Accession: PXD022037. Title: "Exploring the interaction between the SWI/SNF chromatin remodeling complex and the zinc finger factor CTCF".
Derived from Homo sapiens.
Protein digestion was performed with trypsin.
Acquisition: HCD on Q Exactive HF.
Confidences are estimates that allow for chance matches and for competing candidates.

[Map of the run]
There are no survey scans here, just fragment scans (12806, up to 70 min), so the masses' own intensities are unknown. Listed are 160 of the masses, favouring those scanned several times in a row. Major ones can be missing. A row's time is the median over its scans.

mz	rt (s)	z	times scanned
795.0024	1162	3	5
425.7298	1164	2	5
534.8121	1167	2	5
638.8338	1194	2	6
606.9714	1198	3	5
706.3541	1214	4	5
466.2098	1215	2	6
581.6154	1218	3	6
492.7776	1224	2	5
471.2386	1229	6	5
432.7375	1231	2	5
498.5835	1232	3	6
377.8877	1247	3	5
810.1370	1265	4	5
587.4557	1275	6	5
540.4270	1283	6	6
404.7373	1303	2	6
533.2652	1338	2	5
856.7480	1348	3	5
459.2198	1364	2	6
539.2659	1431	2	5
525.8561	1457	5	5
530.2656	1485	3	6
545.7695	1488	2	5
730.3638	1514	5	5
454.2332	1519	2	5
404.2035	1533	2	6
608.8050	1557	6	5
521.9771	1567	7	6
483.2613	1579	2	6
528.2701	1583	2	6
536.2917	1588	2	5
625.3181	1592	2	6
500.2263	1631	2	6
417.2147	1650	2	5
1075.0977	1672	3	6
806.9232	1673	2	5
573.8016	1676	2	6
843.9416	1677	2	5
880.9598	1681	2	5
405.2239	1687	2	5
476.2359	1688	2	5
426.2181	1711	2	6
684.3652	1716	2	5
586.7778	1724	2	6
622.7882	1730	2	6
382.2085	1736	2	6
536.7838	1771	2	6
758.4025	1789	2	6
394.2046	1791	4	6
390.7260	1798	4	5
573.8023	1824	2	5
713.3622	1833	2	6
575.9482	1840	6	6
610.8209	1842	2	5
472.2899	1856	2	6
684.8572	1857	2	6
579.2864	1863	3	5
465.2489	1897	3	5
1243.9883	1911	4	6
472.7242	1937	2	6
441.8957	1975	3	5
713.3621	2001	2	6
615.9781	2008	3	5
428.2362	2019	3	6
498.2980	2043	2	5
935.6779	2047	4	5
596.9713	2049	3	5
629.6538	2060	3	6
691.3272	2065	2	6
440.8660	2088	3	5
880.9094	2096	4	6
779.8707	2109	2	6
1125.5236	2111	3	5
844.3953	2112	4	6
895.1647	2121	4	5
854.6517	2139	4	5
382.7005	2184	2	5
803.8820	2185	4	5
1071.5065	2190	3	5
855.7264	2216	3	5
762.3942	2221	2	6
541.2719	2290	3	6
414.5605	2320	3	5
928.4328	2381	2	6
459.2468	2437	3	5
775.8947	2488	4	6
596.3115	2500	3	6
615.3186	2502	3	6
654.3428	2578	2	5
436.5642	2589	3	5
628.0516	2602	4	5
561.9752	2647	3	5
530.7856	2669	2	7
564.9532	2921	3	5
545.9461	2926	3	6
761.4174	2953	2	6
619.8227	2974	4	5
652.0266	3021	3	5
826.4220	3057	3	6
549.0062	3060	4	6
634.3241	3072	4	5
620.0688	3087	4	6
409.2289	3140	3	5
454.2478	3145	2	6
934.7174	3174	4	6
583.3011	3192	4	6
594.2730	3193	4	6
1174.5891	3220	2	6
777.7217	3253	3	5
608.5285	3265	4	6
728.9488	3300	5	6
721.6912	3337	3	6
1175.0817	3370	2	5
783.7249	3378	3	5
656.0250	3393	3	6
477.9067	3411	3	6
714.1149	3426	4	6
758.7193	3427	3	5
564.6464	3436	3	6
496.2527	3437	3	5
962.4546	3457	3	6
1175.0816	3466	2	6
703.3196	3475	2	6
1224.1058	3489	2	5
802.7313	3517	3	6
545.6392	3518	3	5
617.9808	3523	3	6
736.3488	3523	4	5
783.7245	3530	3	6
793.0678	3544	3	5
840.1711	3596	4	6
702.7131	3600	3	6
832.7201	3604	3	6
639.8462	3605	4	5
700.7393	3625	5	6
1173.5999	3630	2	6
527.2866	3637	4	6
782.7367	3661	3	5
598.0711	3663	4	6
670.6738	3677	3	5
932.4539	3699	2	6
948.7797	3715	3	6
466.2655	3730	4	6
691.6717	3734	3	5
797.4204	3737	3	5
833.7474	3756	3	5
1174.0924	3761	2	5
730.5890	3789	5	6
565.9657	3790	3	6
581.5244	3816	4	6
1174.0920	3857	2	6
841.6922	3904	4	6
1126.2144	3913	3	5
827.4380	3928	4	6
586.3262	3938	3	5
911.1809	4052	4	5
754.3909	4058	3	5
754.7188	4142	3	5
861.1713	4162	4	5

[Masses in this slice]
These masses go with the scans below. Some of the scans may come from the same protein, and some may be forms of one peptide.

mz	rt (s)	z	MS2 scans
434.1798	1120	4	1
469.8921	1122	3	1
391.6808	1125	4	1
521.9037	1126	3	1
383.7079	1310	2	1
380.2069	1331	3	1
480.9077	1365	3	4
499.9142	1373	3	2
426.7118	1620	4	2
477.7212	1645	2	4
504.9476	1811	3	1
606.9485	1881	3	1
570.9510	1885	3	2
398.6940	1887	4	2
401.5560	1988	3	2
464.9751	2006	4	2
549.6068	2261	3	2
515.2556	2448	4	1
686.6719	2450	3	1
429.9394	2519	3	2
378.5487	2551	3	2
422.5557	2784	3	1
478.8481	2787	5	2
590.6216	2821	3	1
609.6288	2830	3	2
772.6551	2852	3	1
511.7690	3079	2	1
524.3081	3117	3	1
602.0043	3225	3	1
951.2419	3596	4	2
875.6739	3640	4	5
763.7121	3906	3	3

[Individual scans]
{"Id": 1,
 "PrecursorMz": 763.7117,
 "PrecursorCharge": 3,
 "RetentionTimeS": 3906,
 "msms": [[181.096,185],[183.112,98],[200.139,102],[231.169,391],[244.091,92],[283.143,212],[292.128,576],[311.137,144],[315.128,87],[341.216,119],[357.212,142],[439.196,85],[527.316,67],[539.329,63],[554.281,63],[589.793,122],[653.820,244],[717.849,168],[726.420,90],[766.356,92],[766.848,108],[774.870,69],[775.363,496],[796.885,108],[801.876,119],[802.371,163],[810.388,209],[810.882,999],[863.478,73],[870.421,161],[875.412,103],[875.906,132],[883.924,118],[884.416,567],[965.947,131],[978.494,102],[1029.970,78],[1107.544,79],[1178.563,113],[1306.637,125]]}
Peak assignments: y11 (1178.563) | y11(2+) (589.793) | y12 +Q (1306.637) | y12(2+) (653.820) | y13(2+) +Q (717.849) | y21-H2O(2+) (1107.544)
Best match: GSTKAQGPQQQPGSEGPSYAK(cm)K, probability 30% / PPC(cam)AKPHKEGTGQQERESPR, probability 15% / none of these, probability 55%
The evidence is split between these peptides.
Source protein: Mitochondrial import inner membrane translocase subunit TIM50 (TIMM50, Q3ZCQ8), if the peptide is right

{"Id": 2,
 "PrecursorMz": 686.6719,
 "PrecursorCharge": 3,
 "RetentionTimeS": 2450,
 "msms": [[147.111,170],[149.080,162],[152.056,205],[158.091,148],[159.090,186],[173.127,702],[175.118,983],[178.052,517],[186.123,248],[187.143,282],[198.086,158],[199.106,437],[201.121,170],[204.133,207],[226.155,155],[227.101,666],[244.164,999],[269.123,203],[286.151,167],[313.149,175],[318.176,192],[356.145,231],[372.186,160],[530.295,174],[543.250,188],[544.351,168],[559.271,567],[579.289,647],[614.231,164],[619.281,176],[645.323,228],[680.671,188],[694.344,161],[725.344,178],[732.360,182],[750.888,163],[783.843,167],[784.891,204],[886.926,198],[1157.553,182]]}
Peak assignments: y1 +R (175.118) | y4 +EWE (619.281) | y5 +L (732.360) | y10(2+) (694.344) | y13(2+) +QEQ (886.926) | b2 +ER (286.151) | b4 +QE (543.250) | b12(2+) (784.891) | y1-NH3 (158.091) | b2-NH3 (269.123) | precursor-H2O(3+) (680.671) | immonium W (159.090)
Best match: ERQEQLEREQLEWER, probability 99%
Source protein: Protein enabled homolog (ENAH, Q8N8S7)

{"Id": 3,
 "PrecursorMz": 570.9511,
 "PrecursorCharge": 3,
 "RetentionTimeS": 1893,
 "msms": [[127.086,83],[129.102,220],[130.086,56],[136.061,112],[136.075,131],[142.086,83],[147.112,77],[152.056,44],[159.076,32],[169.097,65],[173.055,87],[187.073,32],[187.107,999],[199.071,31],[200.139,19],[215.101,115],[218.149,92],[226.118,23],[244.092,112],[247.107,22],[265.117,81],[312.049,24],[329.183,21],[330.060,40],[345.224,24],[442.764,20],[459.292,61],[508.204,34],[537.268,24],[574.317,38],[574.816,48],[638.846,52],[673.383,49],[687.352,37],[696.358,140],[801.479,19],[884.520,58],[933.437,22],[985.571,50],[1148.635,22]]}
Peak assignments: y1 +K (147.112) | y2 +A (218.149) | y4 +LQ (459.292) | y5 +D (574.317) | y6 +V (673.383) | y7 +K (801.479) | b1 +(cam)-D (173.055) | y1-H2O (129.102) | y1-NH3 (130.086) | y2-H2O (200.139) | y3-NH3 (329.183) | y8-H2O (884.520) | y8-H2O(2+) (442.764) | int. DGA (244.092) | immonium Y (136.075)
Best match: (cam)-DVDGAYMTKVDLQAK, probability 40% / DVDGAYM(cam)TKVDLQAK, probability 25% / DVD(cam)GAYMTKVDLQAK, probability 5% / none of these, probability 30%
The site of the modification is ambiguous.
Source protein: Keratin, type II cytoskeletal 1 (KRT1, P04264) (or a close relative), a common contaminant, if the peptide is right

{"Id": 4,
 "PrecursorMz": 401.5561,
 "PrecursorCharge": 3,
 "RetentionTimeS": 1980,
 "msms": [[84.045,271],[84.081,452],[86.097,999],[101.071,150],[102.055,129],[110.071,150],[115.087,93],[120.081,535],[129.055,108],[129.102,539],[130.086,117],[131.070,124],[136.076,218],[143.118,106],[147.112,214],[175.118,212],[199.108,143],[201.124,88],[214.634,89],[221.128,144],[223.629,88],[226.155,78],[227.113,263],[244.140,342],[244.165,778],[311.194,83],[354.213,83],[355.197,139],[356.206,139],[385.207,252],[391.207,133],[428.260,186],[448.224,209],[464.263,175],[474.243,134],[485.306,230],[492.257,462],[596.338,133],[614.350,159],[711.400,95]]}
Peak assignments: y1 +K (147.112) | y2 +P (244.165) | y4 +LQ (485.306) | y5 +E (614.350) | y6 +P (711.400) | y6(2+) (356.206) | b2 +SR (244.140) | b3 +F (391.207) | b4 +T (492.257) | y1-H2O (129.102) | y1-NH3 (130.086) | y2-H2O (226.155) | y3-H2O (354.213) | y3-NH3 (355.197) | y5-H2O (596.338) | b2-NH3 (227.113) | b4-H2O (474.243) | a4 (464.263) | int. TP (199.108) | immonium E-H2O (84.045) | immonium K-NH3 (84.081) | immonium L/I (86.097) | immonium Q (101.071) | immonium E (102.055) | immonium F (120.081)
Best match: SRFTPELQPK, probability 99%
Source protein: Mediator of DNA damage checkpoint protein 1 (MDC1, Q14676)

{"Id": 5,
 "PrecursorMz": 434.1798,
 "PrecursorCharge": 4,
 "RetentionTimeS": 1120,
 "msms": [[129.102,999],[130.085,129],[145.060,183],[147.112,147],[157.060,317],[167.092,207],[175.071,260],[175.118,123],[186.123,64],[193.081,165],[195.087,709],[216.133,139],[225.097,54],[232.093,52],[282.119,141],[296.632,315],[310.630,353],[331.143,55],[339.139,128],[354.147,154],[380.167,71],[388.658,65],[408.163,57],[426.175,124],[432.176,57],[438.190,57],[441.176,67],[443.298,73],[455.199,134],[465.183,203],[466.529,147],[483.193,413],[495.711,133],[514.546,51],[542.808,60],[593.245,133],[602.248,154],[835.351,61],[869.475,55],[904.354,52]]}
Peak assignments: y2 +SS (193.081) | b2 +HG (195.087) | b3 +S (282.119) | b4 +G (339.139) | b5 +S (426.175) | b6 +G (483.193) | b7(2+) +H (310.630) | b8(2+) +S (354.147) | b10(2+) +SS (441.176) | b13(2+) +HGQ (602.248) | b15(3+) +HG (466.529) | b17(3+) +SG (514.546) | y2-H2O (175.071) | y3-H2O (232.093) | y9-H2O (835.351) | b5-H2O (408.163) | b6-H2O (465.183) | b9-H2O(2+) (388.658) | b10-H2O(2+) (432.176) | b13-H2O(2+) (593.245) | a2 (167.092) | a6 (455.199) | int. GS (145.060) | int. HS (225.097) | int. GQHG (380.167)
Best match: HGSGSGHSSSHGQHGSGSS, probability 99%
Source protein: Hornerin (HRNR, Q86YZ3), a common contaminant

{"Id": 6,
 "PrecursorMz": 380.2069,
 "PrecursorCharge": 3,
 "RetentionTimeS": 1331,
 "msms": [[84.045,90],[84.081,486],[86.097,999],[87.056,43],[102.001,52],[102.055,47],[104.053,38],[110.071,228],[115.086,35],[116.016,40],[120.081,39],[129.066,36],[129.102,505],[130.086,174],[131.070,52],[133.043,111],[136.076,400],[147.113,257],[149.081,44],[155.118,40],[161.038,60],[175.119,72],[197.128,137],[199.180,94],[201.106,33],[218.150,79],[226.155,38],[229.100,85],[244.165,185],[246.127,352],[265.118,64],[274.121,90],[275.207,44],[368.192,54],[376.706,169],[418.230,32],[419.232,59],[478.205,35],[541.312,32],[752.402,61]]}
Peak assignments: y1 +K (147.113) | y2 +K (275.207) | y4 +HE (541.312) | y6 +PN (752.402) | y6(2+) (376.706) | b2 +C(cam)I (274.121) | y1-H2O (129.102) | y1-NH3 (130.086) | y6-NH3(2+) (368.192) | a1 (133.043) | a2 (246.127) | int. PNHE (478.205) | immonium E-H2O (84.045) | immonium K-NH3 (84.081) | immonium L/I (86.097) | immonium N (87.056) | immonium E (102.055) | immonium H (110.071)
Best match: C(cam)IIPNHEKK, probability 99%
Source protein: Myosin-9 (MYH9, P35579)

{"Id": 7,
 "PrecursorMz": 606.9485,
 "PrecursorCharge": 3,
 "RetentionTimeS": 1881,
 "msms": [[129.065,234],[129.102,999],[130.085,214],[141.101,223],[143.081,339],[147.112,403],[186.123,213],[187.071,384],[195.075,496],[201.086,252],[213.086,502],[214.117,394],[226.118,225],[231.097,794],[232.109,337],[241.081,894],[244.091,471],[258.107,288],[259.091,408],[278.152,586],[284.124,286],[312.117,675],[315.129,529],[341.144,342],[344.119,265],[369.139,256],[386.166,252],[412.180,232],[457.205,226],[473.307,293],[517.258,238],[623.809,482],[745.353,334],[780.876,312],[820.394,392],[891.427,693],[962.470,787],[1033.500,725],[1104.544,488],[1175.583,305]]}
Peak assignments: y1 +K (147.112) | y2 +M (278.152) | y7 (820.394) | y8 +A (891.427) | y9 +A (962.470) | y10 +A (1033.500) | y10(2+) (517.258) | y11 +A (1104.544) | y12 +A (1175.583) | y13(2+) +A (623.809) | y16(2+) +GGE (745.353) | y17(2+) +A (780.876) | b2 +EE (259.091) | y1-H2O (129.102) | y1-NH3 (130.085) | b2-H2O (241.081) | b3-H2O (312.117) | b4-H2O (369.139) | a2 (231.097) | int. AG (129.065) | int. AA (143.081) | int. GE (187.071) | int. EA (201.086) | int. AAA (214.117) | int. GGE (244.091) | int. EAG (258.107) | int. EAGG (315.129)
Best match: EEAGGEAAAAAAAERGEMK, probability 99%
Source protein: AT-rich interactive domain-containing protein 1A (ARID1A, O14497)

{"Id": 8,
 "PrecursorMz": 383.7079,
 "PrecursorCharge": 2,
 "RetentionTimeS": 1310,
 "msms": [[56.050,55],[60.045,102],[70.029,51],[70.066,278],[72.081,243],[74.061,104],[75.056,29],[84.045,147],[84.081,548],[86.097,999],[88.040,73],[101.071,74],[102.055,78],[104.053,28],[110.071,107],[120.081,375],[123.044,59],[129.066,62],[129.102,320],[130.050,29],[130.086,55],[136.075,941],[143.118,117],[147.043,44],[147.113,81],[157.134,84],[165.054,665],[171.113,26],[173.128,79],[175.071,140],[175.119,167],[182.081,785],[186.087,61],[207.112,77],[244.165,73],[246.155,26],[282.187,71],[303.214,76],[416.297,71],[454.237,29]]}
Peak assignments: y1 +Y (182.081) | b5-H2O (454.237) | immonium S (60.045) | immonium Q-NH3 (84.045) | immonium K-NH3 (84.081) | immonium L/I (86.097) | immonium Q (101.071) | immonium Y (136.075)
Best match: KGQASLY, probability 25% / none of these, probability 75%
Source protein: SWI/SNF complex subunit SMARCC1 (SMARCC1, Q92922), if the peptide is right

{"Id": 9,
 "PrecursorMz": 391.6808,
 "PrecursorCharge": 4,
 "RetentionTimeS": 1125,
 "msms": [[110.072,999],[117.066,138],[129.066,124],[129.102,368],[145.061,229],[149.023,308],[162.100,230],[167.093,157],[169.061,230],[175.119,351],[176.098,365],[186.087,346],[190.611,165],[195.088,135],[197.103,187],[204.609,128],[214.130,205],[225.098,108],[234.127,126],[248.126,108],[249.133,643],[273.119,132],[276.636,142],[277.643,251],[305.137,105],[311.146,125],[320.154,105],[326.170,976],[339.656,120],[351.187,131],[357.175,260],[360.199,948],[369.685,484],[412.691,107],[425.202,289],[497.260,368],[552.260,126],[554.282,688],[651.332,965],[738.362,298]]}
Peak assignments: y1 +R (175.119) | y3 +GQ (360.199) | y4 +H (497.260) | y4(2+) (249.133) | y5 +G (554.282) | y5(2+) (277.643) | y6 +P (651.332) | y6(2+) (326.170) | y7 +S (738.362) | y7(2+) (369.685) | y13(4+) (311.146) | b2 +GQ (186.087) | y8-NH3(2+) (425.202) | b2-NH3 (169.061) | b3-H2O (305.137) | int. SG-CO (117.066) | int. SG (145.061) | int. GH-CO (167.093) | int. GH (195.088) | int. HS-CO (197.103) | int. HS (225.098) | int. SGQ (273.119) | immonium H (110.072)
Best match: GQHSSGSGQSPGHGQR, probability 90%
Source protein: Hornerin (HRNR, Q86YZ3), a common contaminant

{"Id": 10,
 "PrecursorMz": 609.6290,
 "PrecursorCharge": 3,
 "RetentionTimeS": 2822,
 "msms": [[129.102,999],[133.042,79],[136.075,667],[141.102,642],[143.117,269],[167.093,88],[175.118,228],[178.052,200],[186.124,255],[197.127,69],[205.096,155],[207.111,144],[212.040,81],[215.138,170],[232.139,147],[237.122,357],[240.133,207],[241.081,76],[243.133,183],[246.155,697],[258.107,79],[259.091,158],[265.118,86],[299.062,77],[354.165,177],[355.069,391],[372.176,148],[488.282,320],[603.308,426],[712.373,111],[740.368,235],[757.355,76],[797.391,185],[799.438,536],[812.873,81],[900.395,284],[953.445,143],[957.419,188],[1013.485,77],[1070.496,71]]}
Peak assignments: y1 +R (175.118) | y2 +A (246.155) | y4 +LE (488.282) | y5 +D (603.308) | y6 +H(cam) (797.391) | y7 +C(cam) (957.419) | y8 +I (1070.496) | b2-NH3 (240.133) | int. ELE-H2O (354.165) | int. ELE (372.176) | immonium C(cam) (133.042)
Best match: KQELEEIC(cam)H(cam)DLEAR, probability 35% / KQE(cam)LEEIC(cam)HDLEAR, probability 10% / KQELE(cam)EIC(cam)HDLEAR, probability 10% / KQELEE(cam)IC(cam)HDLEAR, probability 10% / none of these, probability 35%
The site of the modification is ambiguous.
Source protein: Myosin-9 (MYH9, P35579), if the peptide is right

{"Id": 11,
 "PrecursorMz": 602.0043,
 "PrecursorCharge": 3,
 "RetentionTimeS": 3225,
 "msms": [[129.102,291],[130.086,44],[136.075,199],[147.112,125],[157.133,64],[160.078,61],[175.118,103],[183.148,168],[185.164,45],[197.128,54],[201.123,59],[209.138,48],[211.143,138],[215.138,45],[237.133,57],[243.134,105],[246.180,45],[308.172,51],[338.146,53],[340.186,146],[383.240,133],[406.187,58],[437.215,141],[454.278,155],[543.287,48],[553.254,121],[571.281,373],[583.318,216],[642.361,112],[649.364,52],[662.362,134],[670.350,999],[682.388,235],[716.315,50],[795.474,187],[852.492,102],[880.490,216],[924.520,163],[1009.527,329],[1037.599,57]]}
Peak assignments: y1 +K (147.112) | y2 +V (246.180) | y3 +H (383.240) | y4 +A (454.278) | y5 +E (583.318) | y6 +V (682.388) | y7 +L (795.474) | y8 +E (924.520) | y9 +L (1037.599) | b4 (571.281) | b5 +V (670.350) | b7 +PL (880.490) | b8 +E (1009.527) | y1-NH3 (130.086) | a1 (129.102) | a4 (543.287) | a5 (642.361) | a7 (852.492) | int. PL-CO (183.148) | int. VP (197.128) | int. HV-CO (209.138) | int. PL (211.143) | int. LE-CO (215.138) | int. HV (237.133) | int. LE (243.134) | int. AHV (308.172) | int. EAH (338.146) | int. PLE (340.186) | int. VEAH (437.215)
Best match: (cam)-VREEVPLELVEAHVK, probability 65% / none of these, probability 35%
Source protein: SWI/SNF complex subunit SMARCC1 (SMARCC1, Q92922), if the peptide is right

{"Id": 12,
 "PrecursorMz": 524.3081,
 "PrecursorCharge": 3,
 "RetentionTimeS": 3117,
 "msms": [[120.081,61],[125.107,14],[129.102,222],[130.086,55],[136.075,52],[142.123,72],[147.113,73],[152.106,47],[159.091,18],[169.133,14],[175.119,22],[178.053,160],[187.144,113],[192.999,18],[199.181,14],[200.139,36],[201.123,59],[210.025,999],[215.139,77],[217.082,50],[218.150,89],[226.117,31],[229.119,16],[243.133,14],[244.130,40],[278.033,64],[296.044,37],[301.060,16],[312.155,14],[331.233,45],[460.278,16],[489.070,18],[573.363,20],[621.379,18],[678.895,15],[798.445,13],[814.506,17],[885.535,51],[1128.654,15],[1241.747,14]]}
Peak assignments: y1 +K (147.113) | y2 +A (218.150) | y3 +I (331.233) | y4 +E (460.278) | y5 +L (573.363) | y7 +QL (814.506) | y8 +A (885.535) | y10 +DK (1128.654) | y11 +L (1241.747) | y11(2+) (621.379) | y12(2+) +D (678.895) | b2 +LT (215.139) | y1-H2O (129.102) | y1-NH3 (130.086) | y2-H2O (200.139) | y2-NH3 (201.123) | b3-H2O (312.155) | a2 (187.144)
Best match: LTDLDKAQLLEIAK, probability 99%
Source protein: Protein SON (SON, P18583)

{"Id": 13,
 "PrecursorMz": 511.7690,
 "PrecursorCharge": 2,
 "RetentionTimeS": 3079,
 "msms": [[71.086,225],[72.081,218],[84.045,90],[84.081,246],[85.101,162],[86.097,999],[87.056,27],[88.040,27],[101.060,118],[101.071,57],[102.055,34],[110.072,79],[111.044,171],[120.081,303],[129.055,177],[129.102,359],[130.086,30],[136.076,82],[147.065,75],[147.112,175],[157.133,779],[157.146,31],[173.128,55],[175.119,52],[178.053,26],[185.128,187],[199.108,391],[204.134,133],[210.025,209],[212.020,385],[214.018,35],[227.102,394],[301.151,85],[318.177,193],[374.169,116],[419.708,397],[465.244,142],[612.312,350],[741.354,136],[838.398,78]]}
Peak assignments: y1 +K (147.112) | y2 +G (204.134) | y3 +N (318.177) | y4 +F (465.244) | y5 +F (612.312) | y6 +E (741.354) | y7(2+) +P (419.708) | b2 +AL (185.128) | y1-H2O (129.102) | y1-NH3 (130.086) | y3-NH3 (301.151) | a2 (157.133) | int. PE-CO (199.108) | int. PE (227.102) | int. PEF (374.169) | immonium E-H2O (84.045) | immonium K-NH3 (84.081) | immonium L/I (86.097) | immonium N (87.056) | immonium E (102.055) | immonium F (120.081)
Best match: ALPEFFNGK, probability 99%
Source protein: SWI/SNF complex subunit SMARCC1 (SMARCC1, Q92922) (or a close relative)

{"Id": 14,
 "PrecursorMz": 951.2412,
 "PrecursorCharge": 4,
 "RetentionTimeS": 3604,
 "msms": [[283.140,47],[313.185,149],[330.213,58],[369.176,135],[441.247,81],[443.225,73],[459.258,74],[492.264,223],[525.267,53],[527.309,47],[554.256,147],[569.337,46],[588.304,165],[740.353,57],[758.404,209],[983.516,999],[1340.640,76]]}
Peak assignments: y4 (459.258) | y5 +E (588.304) | y7 +GI (758.404) | y9 +PQ (983.516) | y9(2+) (492.264) | y13 (1340.640) | b3 +VNV (313.185) | b4 +Q (441.247) | b5 +K (569.337) | int. GQP (283.140) | int. PVGD (369.176) | int. PQGIE (525.267) | int. PVGDGQ (554.256)
Best match: VNVQKPPFSSPTLPSHFTLTSPVGDGQPQGIESQPK, probability 60% / none of these, probability 40%
Source protein: RAB6-interacting golgin (GORAB, Q5T7V8), if the peptide is right

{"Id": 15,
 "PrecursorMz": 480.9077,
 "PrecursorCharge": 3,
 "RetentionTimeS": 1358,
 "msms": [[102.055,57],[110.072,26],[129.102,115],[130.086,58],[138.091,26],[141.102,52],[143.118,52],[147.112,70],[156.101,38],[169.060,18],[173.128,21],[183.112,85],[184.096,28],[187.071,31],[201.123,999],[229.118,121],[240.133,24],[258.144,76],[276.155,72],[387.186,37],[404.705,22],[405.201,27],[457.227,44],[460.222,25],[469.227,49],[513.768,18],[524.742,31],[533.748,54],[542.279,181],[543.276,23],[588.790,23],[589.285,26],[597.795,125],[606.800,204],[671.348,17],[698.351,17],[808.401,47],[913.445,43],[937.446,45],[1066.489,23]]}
Peak assignments: y1 +K (147.112) | y2 +E (276.155) | y3 +E (405.201) | y5 +RH (698.351) | y7 +SQ (913.445) | y7(2+) (457.227) | y8(2+) +L (513.768) | y9(2+) +G (542.279) | y10(2+) +E (606.800) | b2 +DL (229.118) | y1-H2O (129.102) | y1-NH3 (130.086) | y2-H2O (258.144) | y3-H2O (387.186) | y6-H2O (808.401) | y6-H2O(2+) (404.705) | y10-H2O(2+) (597.795) | a2 (201.123) | int. EG-H2O (169.060) | int. EG (187.071) | immonium E (102.055) | immonium H (110.072)
Best match: DLEGLSQRHEEK, probability 99%
Source protein: Myosin-9 (MYH9, P35579)

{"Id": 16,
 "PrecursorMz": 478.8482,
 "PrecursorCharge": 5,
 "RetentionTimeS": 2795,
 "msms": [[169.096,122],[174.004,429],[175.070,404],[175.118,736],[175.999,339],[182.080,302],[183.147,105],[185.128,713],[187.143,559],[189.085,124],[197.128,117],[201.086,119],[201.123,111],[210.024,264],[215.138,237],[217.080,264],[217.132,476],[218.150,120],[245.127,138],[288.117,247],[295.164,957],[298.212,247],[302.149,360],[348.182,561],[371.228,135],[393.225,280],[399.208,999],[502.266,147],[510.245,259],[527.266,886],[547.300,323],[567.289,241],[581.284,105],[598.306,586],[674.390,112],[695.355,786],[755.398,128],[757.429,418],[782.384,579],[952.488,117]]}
Peak assignments: y1 +R (175.118) | y3 +SH (399.208) | y4 +Q (527.266) | y5 +A (598.306) | y6 +P (695.355) | y6(2+) (348.182) | y7 +S (782.384) | y9 +GI (952.488) | b2 +SS (175.070) | y4-NH3 (510.245) | int. PA (169.096) | int. AI (185.128) | int. SE-CO (189.085) | int. EA (201.086) | int. IS (201.123) | int. SE (217.080) | int. FP-CO (217.132) | int. FP (245.127) | int. SEA (288.117) | int. PFG (302.149) | int. IKE (371.228) | int. PFGIS (502.266)
Best match: SSEAIKESSKFPFGISPAQSHR, probability 90%
Source protein: AT-rich interactive domain-containing protein 1A (ARID1A, O14497)

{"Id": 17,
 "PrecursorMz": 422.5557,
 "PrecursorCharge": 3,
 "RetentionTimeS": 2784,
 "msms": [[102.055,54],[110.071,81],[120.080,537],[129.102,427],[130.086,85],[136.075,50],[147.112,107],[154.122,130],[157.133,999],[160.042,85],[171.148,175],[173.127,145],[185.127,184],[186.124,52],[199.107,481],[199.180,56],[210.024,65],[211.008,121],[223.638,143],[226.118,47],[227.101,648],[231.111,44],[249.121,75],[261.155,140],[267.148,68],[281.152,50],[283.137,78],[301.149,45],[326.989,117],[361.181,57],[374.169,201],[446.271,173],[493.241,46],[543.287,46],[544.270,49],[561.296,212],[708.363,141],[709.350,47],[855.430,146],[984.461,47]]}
Compared with scan 13, the neutral mass is about 243.12 Da heavier. The peaks in common include that scan's b2 and y1. Moved by the same mass: scan 13's y3 to 561.296 (y5 here), y4 to 708.363 (y6 here), y5 to 855.430 (y7 here).
Peak assignments: y1 +K (147.112) | y2 +N (261.155) | y4 +GK (446.271) | y4(2+) (223.638) | y5 +N(deam) (561.296) | y5(2+) (281.152) | y6 +F (708.363) | y7 +F (855.430) | y9(3+) +PE (361.181) | b2 +AL (185.127) | y1-H2O (129.102) | y1-NH3 (130.086) | y5-NH3 (544.270) | a2 (157.133) | int. GK (186.124) | int. PE-CO (199.107) | int. PE (227.101) | int. N(deam)GK (301.149) | int. PEF (374.169) | immonium E (102.055) | immonium F (120.080)
Best match: ALPEFFN(deam)GKNK, probability 99%
Source protein: SWI/SNF complex subunit SMARCC1 (SMARCC1, Q92922) (or a close relative)

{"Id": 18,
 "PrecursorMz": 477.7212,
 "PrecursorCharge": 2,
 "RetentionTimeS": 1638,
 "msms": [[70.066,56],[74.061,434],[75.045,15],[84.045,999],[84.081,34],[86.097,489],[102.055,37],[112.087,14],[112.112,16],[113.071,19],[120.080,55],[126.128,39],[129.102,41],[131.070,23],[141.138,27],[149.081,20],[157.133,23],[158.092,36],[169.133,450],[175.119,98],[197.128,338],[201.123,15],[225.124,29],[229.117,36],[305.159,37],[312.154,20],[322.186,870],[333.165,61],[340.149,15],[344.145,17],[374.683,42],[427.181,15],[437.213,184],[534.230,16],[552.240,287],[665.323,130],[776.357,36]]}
Peak assignments: y1 +R (175.119) | y2 +F (322.186) | y1-NH3 (158.092) | y2-NH3 (305.159) | y5-H2O(2+) (340.149) | immonium E-H2O (84.045) | immonium K-NH3 (84.081) | immonium E (102.055) | immonium R-NH3 (112.087) | immonium F (120.080)
Best match: KEMDEFR, probability 70% / none of these, probability 30%
Source protein: Thyroid receptor-interacting protein 11 (TRIP11, Q15643), if the peptide is right

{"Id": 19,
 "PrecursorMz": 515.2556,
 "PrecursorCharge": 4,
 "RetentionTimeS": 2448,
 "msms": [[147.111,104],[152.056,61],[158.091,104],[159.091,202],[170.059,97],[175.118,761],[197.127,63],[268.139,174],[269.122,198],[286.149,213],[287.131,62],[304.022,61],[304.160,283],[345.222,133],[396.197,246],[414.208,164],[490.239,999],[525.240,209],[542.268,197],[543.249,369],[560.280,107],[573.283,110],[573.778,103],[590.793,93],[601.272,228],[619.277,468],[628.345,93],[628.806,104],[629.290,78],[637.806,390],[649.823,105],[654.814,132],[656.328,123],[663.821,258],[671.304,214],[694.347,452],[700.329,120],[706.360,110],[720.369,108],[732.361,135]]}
Same neutral mass as scan 2, at another charge and at about the same time. Recurring here: scan 2's b2, b4, y1, y4, y5 and y10(2+).
Peak assignments: y1 +R (175.118) | y2 +E (304.160) | y3 +W (490.239) | y4 +E (619.277) | y5 +L (732.361) | y8(2+) +REQ (573.283) | y9(2+) +E (637.806) | y10(2+) +L (694.347) | b2 +ER (286.149) | b3 +Q (414.208) | b4 +E (543.249) | b5 +Q (671.304) | b10(2+) (663.821) | b11(2+) +L (720.369) | y1-NH3 (158.091) | y2-NH3 (287.131) | y4-H2O (601.272) | y9-H2O(2+) (628.806) | y9-NH3(2+) (629.290) | b2-H2O (268.139) | b2-NH3 (269.122) | b3-H2O (396.197) | b4-H2O (525.240) | b9-H2O(2+) (590.793) | b10-H2O(2+) (654.814) | int. RQEQ (542.268) | immonium W (159.091)
Best match: ERQEQLEREQLEWER, probability 99%
Source protein: Protein enabled homolog (ENAH, Q8N8S7)

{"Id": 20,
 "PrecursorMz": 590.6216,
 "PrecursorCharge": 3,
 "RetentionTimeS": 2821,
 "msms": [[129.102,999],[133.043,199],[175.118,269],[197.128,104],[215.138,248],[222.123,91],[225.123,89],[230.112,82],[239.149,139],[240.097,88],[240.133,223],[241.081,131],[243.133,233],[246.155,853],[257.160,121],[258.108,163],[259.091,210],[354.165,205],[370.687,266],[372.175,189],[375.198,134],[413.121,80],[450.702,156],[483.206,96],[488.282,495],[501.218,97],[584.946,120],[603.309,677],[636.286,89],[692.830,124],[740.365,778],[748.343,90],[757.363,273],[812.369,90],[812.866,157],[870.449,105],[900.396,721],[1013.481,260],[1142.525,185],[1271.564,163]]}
Peak assignments: y1 +R (175.118) | y2 +A (246.155) | y3 +E (375.198) | y4 +L (488.282) | y5 +D (603.309) | y6 +H (740.365) | y6(2+) (370.687) | y7 +C(cam) (900.396) | y7(2+) (450.702) | y8 +I (1013.481) | y9 +E (1142.525) | y10 +E (1271.564) | y10(2+) (636.286) | y11(2+) +L (692.830) | b2 +KQ (257.160) | b7 (870.449) | y12-H2O(2+) (748.343) | y13-H2O(2+) (812.369) | y13-NH3(2+) (812.866) | b2-H2O (239.149) | b2-NH3 (240.133) | precursor-NH3(3+) (584.946) | int. EL-CO (215.138) | int. EL-H2O (225.123) | int. QE-CO (230.112) | int. QE-H2O (240.097) | int. EE-H2O (241.081) | int. EL (243.133) | int. QE (258.108) | int. EE (259.091) | int. ELE-H2O (354.165) | int. ELE (372.175) | int. C(cam)HD (413.121) | int. ELEE (501.218) | immonium C(cam) (133.043)
Best match: KQELEEIC(cam)HDLEAR, probability 99%
Source protein: Myosin-9 (MYH9, P35579)

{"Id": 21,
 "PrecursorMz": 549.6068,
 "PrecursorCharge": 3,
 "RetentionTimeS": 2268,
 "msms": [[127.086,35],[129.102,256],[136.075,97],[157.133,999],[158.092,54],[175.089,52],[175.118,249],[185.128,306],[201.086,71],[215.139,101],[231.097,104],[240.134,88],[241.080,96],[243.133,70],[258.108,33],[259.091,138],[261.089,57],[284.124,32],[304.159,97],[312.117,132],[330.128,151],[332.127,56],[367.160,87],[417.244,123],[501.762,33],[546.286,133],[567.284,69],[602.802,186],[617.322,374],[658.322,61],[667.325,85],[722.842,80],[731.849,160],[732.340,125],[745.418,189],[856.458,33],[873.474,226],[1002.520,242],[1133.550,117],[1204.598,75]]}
Peak assignments: y1 +R (175.118) | y2 +E (304.159) | y3 +L (417.244) | y4 +E (546.286) | y5 +A (617.322) | y6 +K (745.418) | y7 +Q (873.474) | y8 +E (1002.520) | y8(2+) (501.762) | y9 +M (1133.550) | y9(2+) (567.284) | y10 +A (1204.598) | y10(2+) (602.802) | y11(2+) +E (667.325) | y12(2+) +E (731.849) | b2 +AL (185.128) | y1-NH3 (158.092) | y7-NH3 (856.458) | y11-H2O(2+) (658.322) | y12-H2O(2+) (722.842) | a2 (157.133) | int. EA (201.086) | int. LE-CO (215.139) | int. EE-CO (231.097) | int. EE-H2O (241.080) | int. LE (243.133) | int. EQ (258.108) | int. EE (259.091) | int. ME (261.089) | int. EEA-H2O (312.117) | int. EEA (330.128) | int. EAM (332.127)
Best match: ALEEAMEQKAELER, probability 99%
Source protein: Myosin-9 (MYH9, P35579)

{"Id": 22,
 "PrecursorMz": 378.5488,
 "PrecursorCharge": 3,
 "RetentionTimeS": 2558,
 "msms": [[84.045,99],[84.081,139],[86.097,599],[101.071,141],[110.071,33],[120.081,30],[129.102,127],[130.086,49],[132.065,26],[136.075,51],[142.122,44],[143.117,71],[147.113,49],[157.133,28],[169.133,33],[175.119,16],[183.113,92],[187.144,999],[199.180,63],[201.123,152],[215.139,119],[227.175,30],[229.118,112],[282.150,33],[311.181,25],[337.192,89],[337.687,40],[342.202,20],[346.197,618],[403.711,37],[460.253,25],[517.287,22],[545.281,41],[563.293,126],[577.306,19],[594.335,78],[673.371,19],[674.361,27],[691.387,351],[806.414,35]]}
Peak assignments: y1 +K (147.113) | y5 (594.335) | y6 +P (691.387) | y6(2+) (346.197) | y7 +D (806.414) | y7(2+) (403.711) | y8(2+) +L (460.253) | b2 +TL (215.139) | y1-H2O (129.102) | y1-NH3 (130.086) | y5-NH3 (577.306) | y6-H2O (673.371) | y6-NH3 (674.361) | y6-H2O(2+) (337.192) | y6-NH3(2+) (337.687) | a2 (187.144) | int. LL-CO (199.180) | int. LD-CO (201.123) | int. LL (227.175) | int. LD (229.118) | int. PGR (311.181) | int. LLD (342.202) | int. PGRFS (545.281) | immonium K-NH3 (84.081) | immonium L/I (86.097) | immonium F (120.081)
Best match: TLLDPGRFSK, probability 99%
Source protein: AT-rich interactive domain-containing protein 1A (ARID1A, O14497)

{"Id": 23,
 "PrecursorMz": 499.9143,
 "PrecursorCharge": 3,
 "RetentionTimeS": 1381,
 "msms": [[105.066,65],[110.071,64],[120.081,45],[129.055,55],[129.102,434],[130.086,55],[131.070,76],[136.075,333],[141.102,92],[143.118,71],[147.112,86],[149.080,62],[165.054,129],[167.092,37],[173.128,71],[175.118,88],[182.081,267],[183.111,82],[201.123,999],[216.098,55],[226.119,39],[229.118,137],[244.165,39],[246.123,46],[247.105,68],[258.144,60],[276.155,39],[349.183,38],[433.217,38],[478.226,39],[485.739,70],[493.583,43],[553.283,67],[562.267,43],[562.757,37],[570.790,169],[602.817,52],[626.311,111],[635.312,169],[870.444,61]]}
Peak assignments: y1 +K (147.112) | y2 +E (276.155) | y7(2+) (485.739) | y9(2+) +GL (570.790) | y10(2+) +E (635.312) | b2 +DL (229.118) | y1-H2O (129.102) | y1-NH3 (130.086) | y2-H2O (258.144) | y6-H2O(2+) (433.217) | y10-H2O(2+) (626.311) | a2 (201.123) | int. SQ (216.098) | immonium H (110.071)
Best match: DLEGLSQRH(cam)EEK, probability 30% / DLEGLSQRHE(cam)EK, probability 5% / none of these, probability 65%
The site of the modification is ambiguous.
Source protein: Myosin-9 (MYH9, P35579), if the peptide is right

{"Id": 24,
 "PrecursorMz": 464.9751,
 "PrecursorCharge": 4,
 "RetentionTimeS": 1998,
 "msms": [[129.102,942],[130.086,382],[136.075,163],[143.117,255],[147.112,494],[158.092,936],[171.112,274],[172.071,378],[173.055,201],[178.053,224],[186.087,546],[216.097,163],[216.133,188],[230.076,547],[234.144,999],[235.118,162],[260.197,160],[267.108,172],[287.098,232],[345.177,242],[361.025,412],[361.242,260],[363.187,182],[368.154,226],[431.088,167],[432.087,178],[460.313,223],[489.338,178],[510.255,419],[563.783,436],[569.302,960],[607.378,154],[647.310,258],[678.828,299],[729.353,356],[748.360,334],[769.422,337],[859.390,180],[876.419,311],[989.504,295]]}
Peak assignments: y1 +K (147.112) | y2 +S (234.144) | y3 +E (363.187) | y4 +F (510.255) | y5 +H (647.310) | y6 +T (748.360) | y7 +Q (876.419) | y8 +I (989.504) | y9(2+) +H (563.783) | y11(2+) +TE (678.828) | y12(2+) +T (729.353) | b2 +IG (171.112) | y1-H2O (129.102) | y1-NH3 (130.086) | y2-H2O (216.133) | y3-H2O (345.177) | y7-NH3 (859.390) | a2 (143.117) | int. GGG (172.071) | int. GD (173.055) | int. GGD (230.076) | int. EH (267.108) | int. GGGD (287.098) | int. TEH (368.154)
Best match: IGGGDTTEHIQTHFESK, probability 65% / LGGGDTTEHIQTHFESK, probability 30%
The sequence fits with Ile and with Leu.
Source protein: AT-rich interactive domain-containing protein 1A (ARID1A, O14497) (or a close relative)

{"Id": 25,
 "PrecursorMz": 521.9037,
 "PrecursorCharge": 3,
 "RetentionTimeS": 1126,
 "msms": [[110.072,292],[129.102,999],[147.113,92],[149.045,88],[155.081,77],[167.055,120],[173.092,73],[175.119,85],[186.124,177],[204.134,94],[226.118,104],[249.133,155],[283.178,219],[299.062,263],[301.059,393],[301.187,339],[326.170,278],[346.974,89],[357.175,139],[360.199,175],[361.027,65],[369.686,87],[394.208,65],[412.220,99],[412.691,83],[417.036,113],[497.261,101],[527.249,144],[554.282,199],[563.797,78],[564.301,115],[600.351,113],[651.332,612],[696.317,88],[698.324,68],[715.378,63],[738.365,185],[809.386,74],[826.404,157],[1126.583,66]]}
The same neutral mass as scan 9, at another charge and at about the same time. The peaks in common include scan 9's y3, y4, y4(2+), y5, y6, y6(2+), y7 and y7(2+).
Peak assignments: y1 +R (175.119) | y3 +GQ (360.199) | y4 +H (497.261) | y4(2+) (249.133) | y5 +G (554.282) | y6 +P (651.332) | y6(2+) (326.170) | y7 +S (738.365) | y7(2+) (369.686) | immonium H (110.072)
Best match: GQHSSGSGQSPGHGQR, probability 90%
Source protein: Hornerin (HRNR, Q86YZ3), a common contaminant

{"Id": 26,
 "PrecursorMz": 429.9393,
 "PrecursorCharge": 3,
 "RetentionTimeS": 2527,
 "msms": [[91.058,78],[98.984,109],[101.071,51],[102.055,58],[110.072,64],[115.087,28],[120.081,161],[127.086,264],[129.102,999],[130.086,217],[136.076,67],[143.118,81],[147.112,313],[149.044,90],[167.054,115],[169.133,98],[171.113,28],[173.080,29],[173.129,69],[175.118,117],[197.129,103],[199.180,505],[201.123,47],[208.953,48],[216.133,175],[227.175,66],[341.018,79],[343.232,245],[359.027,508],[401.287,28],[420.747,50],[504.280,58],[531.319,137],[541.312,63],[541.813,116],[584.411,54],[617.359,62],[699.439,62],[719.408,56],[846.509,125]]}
Peak assignments: y1 +K (147.112) | y3 +PV (343.232) | y5 +KL (584.411) | y6 +D (699.439) | y7 +F (846.509) | y9(2+) +SK (531.319) | b2 +LI (227.175) | y1-H2O (129.102) | y1-NH3 (130.086) | a2 (199.180) | int. FDKL (504.280) | immonium F (120.081)
Best match: LISKFDKLPVK, probability 99%
Source protein: AT-rich interactive domain-containing protein 1A (ARID1A, O14497)

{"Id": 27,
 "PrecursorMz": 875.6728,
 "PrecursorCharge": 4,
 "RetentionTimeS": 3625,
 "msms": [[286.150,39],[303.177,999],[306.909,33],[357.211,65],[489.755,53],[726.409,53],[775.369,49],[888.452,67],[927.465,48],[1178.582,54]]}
Peak assignments: none
Best match: no reliable match

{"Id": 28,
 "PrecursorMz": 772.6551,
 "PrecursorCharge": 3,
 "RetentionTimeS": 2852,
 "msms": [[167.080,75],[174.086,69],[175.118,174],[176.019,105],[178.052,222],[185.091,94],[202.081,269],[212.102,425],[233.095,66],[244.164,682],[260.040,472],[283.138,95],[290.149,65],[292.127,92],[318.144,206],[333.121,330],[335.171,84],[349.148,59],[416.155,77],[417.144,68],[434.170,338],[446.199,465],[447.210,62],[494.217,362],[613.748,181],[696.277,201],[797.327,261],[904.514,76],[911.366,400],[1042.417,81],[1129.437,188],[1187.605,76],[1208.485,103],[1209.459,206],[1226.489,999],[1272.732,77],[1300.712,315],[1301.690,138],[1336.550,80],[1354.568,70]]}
Peak assignments: y1 +R (175.118) | y4 +MMG (494.217) | y6 +SD (696.277) | y7 +T (797.327) | y8 +N (911.366) | y10 +SM (1129.437) | y11 +P (1226.489) | y11(2+) (613.748) | b2 +NS (202.081) | b3 +M (333.121) | b4 +T (434.170) | y11-H2O (1208.485) | y11-NH3 (1209.459) | b4-H2O (416.155) | b4-NH3 (417.144) | a2 (174.086) | int. PS-H2O (167.080) | int. PS (185.091) | int. PN (212.102) | int. MT (233.095) | int. YQ (292.127) | int. PGY (318.144) | int. GYQ (349.148) | int. PGYQ (446.199)
Best match: NSMTPNPGYQPSMNTSDMMGR, probability 99%
Source protein: AT-rich interactive domain-containing protein 1A (ARID1A, O14497)

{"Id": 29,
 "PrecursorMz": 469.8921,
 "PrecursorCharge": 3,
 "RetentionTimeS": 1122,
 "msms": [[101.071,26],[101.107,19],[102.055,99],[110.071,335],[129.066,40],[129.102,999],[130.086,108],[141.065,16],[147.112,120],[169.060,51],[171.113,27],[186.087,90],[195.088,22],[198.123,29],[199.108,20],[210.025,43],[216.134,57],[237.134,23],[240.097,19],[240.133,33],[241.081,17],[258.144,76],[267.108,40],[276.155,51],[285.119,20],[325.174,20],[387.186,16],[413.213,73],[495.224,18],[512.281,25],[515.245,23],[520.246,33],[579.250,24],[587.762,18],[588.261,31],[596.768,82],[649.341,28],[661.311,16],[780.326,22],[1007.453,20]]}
Peak assignments: y1 +K (147.112) | y2 +E (276.155) | y3 +H (413.213) | y4 +V (512.281) | y5 +H (649.341) | y5(2+) (325.174) | y8 +END (1007.453) | y10(2+) +GQ (596.768) | b2 +SK (216.134) | y1-H2O (129.102) | y1-NH3 (130.086) | y2-H2O (258.144) | y8-H2O(2+) (495.224) | y10-H2O(2+) (587.762) | y10-NH3(2+) (588.261) | b2-H2O (198.123) | b2-NH3 (199.108) | immonium Q (101.071) | immonium K (101.107) | immonium E (102.055) | immonium H (110.071)
Best match: SKGQENDHVHEK, probability 99%
Source protein: Peptidyl-prolyl cis-trans isomerase G (PPIG, Q13427)

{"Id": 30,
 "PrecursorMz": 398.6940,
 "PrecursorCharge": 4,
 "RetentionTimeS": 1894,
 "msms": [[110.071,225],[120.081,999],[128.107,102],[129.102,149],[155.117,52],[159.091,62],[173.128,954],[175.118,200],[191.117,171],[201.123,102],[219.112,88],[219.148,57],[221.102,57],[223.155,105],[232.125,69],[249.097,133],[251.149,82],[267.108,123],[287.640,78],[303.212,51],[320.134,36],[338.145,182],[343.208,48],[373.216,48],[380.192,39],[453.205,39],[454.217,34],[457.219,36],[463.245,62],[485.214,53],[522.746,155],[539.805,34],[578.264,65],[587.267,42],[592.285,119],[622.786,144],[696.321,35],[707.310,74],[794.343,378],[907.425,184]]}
Peak assignments: y1 +R (175.118) | y2 +K (303.212) | y3 +C(cam) (463.245) | y3(2+) (232.125) | y4 +E (592.285) | y5 +D (707.310) | y6 +S (794.343) | y7 +I (907.425) | y7(2+) (454.217) | y8(2+) +H (522.746) | y9(2+) +E (587.267) | y10(2+) +A (622.786) | y11(2+) +F (696.321) | b2 +TV (201.123) | y4-H2O(2+) (287.640) | y9-H2O(2+) (578.264) | a2 (173.128) | int. FA-CO (191.117) | int. FA (219.112) | int. HI-CO (223.155) | int. EH-H2O (249.097) | int. HI (251.149) | int. EH (267.108) | int. AEH-H2O (320.134) | int. AEH (338.145) | int. EHI (380.192) | int. HISD (453.205) | int. FAEH (485.214) | immonium H (110.071) | immonium F (120.081)
Best match: TVFAEHISDEC(cam)KR, probability 99%
Source protein: Large ribosomal subunit protein uL3 (RPL3, P39023)

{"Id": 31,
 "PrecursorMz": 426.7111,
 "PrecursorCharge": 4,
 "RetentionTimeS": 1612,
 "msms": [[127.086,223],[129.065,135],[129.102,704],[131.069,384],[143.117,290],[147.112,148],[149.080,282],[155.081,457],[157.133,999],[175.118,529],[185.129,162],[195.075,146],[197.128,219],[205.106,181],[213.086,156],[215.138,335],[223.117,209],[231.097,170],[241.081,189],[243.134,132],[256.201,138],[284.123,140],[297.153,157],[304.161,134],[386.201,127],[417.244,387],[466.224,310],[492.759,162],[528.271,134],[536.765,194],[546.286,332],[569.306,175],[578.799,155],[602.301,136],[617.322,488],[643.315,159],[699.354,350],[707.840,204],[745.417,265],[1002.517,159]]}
Peak assignments: y1 +R (175.118) | y2 +E (304.161) | y3 +L (417.244) | y4 +E (546.286) | y5 +A (617.322) | y6 +K (745.417) | y8 +EQ (1002.517) | b2 +AL (185.129) | y4-H2O (528.271) | y8-H2O(2+) (492.759) | a2 (157.133) | int. EQK (386.201)
Best match: ALEEAM(cam)EQKAELER, probability 25% / (cam)-ALEEAMEQKAELER, probability 20% / ALEE(cam)AMEQKAELER, probability 10% / ALE(cam)EAMEQKAELER, probability 10% / none of these, probability 35%
The site of the modification is ambiguous.
Source protein: Myosin-9 (MYH9, P35579), if the peptide is right

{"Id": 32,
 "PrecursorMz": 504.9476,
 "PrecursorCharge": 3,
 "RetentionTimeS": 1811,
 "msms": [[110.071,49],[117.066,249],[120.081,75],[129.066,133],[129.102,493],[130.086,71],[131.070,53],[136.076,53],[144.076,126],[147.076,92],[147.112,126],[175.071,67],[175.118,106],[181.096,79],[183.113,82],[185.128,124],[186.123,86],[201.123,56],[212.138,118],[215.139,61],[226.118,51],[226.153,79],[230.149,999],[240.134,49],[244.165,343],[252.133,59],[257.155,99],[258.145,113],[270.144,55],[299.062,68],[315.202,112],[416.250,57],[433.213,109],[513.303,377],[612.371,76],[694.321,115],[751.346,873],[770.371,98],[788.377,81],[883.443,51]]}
Peak assignments: y1 +K (147.112) | y2 +P (244.165) | y3 +A (315.202) | y4 +T (416.250) | y5 +P (513.303) | y5(2+) (257.155) | y6 +V (612.371) | b2 +SS (175.071) | b8 (788.377) | y1-H2O (129.102) | y1-NH3 (130.086) | y2-H2O (226.153) | b8-H2O (770.371) | b9-H2O (883.443) | a2 (147.076) | int. PTA-H2O (252.133) | int. PTA (270.144)
Best match: SSGKTPETLVPTAPK, probability 99%
Source protein: Mediator of DNA damage checkpoint protein 1 (MDC1, Q14676)

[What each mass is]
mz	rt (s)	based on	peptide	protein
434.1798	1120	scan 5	HGSGSGHSSSHGQHGSGSS	HRNR, a contaminant
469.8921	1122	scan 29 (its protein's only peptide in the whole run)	SKGQENDHVHEK	PPIG (rests on one peptide)
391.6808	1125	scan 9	GQHSSGSGQSPGHGQR	HRNR, a contaminant
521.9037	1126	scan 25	GQHSSGSGQSPGHGQR	HRNR, a contaminant
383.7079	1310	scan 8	KGQASLY (only a guess)	SMARCC1, if the peptide is right
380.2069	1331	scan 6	C(cam)IIPNHEKK	MYH9
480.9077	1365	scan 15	DLEGLSQRHEEK	MYH9
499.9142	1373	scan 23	DLEGLSQRH(cam)EEK (only a guess)	MYH9, if the peptide is right
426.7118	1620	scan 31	ALEEAM(cam)EQKAELER (only a guess)	MYH9, if the peptide is right
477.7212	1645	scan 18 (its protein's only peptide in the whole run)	KEMDEFR (uncertain)	TRIP11, if the peptide is right (rests on one peptide)
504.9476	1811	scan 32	SSGKTPETLVPTAPK	MDC1
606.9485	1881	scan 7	EEAGGEAAAAAAAERGEMK	ARID1A
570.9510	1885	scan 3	(cam)-DVDGAYMTKVDLQAK (only a guess)	KRT1 (or a close relative), a contaminant, if the peptide is right
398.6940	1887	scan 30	TVFAEHISDEC(cam)KR	RPL3
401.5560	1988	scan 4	SRFTPELQPK	MDC1
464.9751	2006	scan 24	IGGGDTTEHIQTHFESK (I or L uncertain)	ARID1A (or a close relative)
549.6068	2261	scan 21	ALEEAMEQKAELER	MYH9
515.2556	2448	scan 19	ERQEQLEREQLEWER	ENAH
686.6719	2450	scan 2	ERQEQLEREQLEWER	ENAH
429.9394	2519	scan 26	LISKFDKLPVK	ARID1A
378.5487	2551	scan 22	TLLDPGRFSK	ARID1A
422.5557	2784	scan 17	ALPEFFN(deam)GKNK	SMARCC1 (or a close relative)
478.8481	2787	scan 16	SSEAIKESSKFPFGISPAQSHR	ARID1A
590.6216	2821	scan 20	KQELEEIC(cam)HDLEAR	MYH9
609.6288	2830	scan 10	KQELEEIC(cam)H(cam)DLEAR (only a guess)	MYH9, if the peptide is right
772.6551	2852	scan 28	NSMTPNPGYQPSMNTSDMMGR	ARID1A
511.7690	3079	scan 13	ALPEFFNGK	SMARCC1 (or a close relative)
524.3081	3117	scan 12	LTDLDKAQLLEIAK	SON
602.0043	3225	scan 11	(cam)-VREEVPLELVEAHVK (uncertain)	SMARCC1, if the peptide is right
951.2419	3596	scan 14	VNVQKPPFSSPTLPSHFTLTSPVGDGQPQGIESQPK (uncertain)	GORAB, if the peptide is right
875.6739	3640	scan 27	unknown	-
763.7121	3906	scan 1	GSTKAQGPQQQPGSEGPSYAK(cm)K (only a guess)	TIMM50, if the peptide is right

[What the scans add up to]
- Scans 4 and 32: 2 peptides of Mediator of DNA damage checkpoint protein 1 (MDC1, Q14676). These scans cover residues 1399-1413 and 1797-1806 of its 2089 residues.
- Scans 5, 9 and 25: 2 peptides of Hornerin (HRNR, Q86YZ3), a common contaminant. These scans cover residues 312-330 and 414-429 of its 2850 residues.
- Scans 6, 15, 20 and 21: 4 peptides of Myosin-9 (MYH9, P35579). These scans cover residues 671-679, 910-923, 1393-1404 and 1484-1497 of its 1960 residues. Scans 10, 23 and 31 may belong here too.
- Scans 7, 16, 22, 24, 26 and 28: 6 peptides of AT-rich interactive domain-containing protein 1A (ARID1A, O14497). These scans cover residues 33-51, 1203-1223, 1743-1752, 1805-1815, 1846-1862 and 1929-1950 of its 2285 residues. 1 of the peptides could also come from a close relative.
- Scans 13 and 17: 2 peptides of SWI/SNF complex subunit SMARCC1 (SMARCC1, Q92922). These scans cover residues 470-480 of its 1105 residues. Each could also come from a close relative. Scans 8 and 11 may belong here too.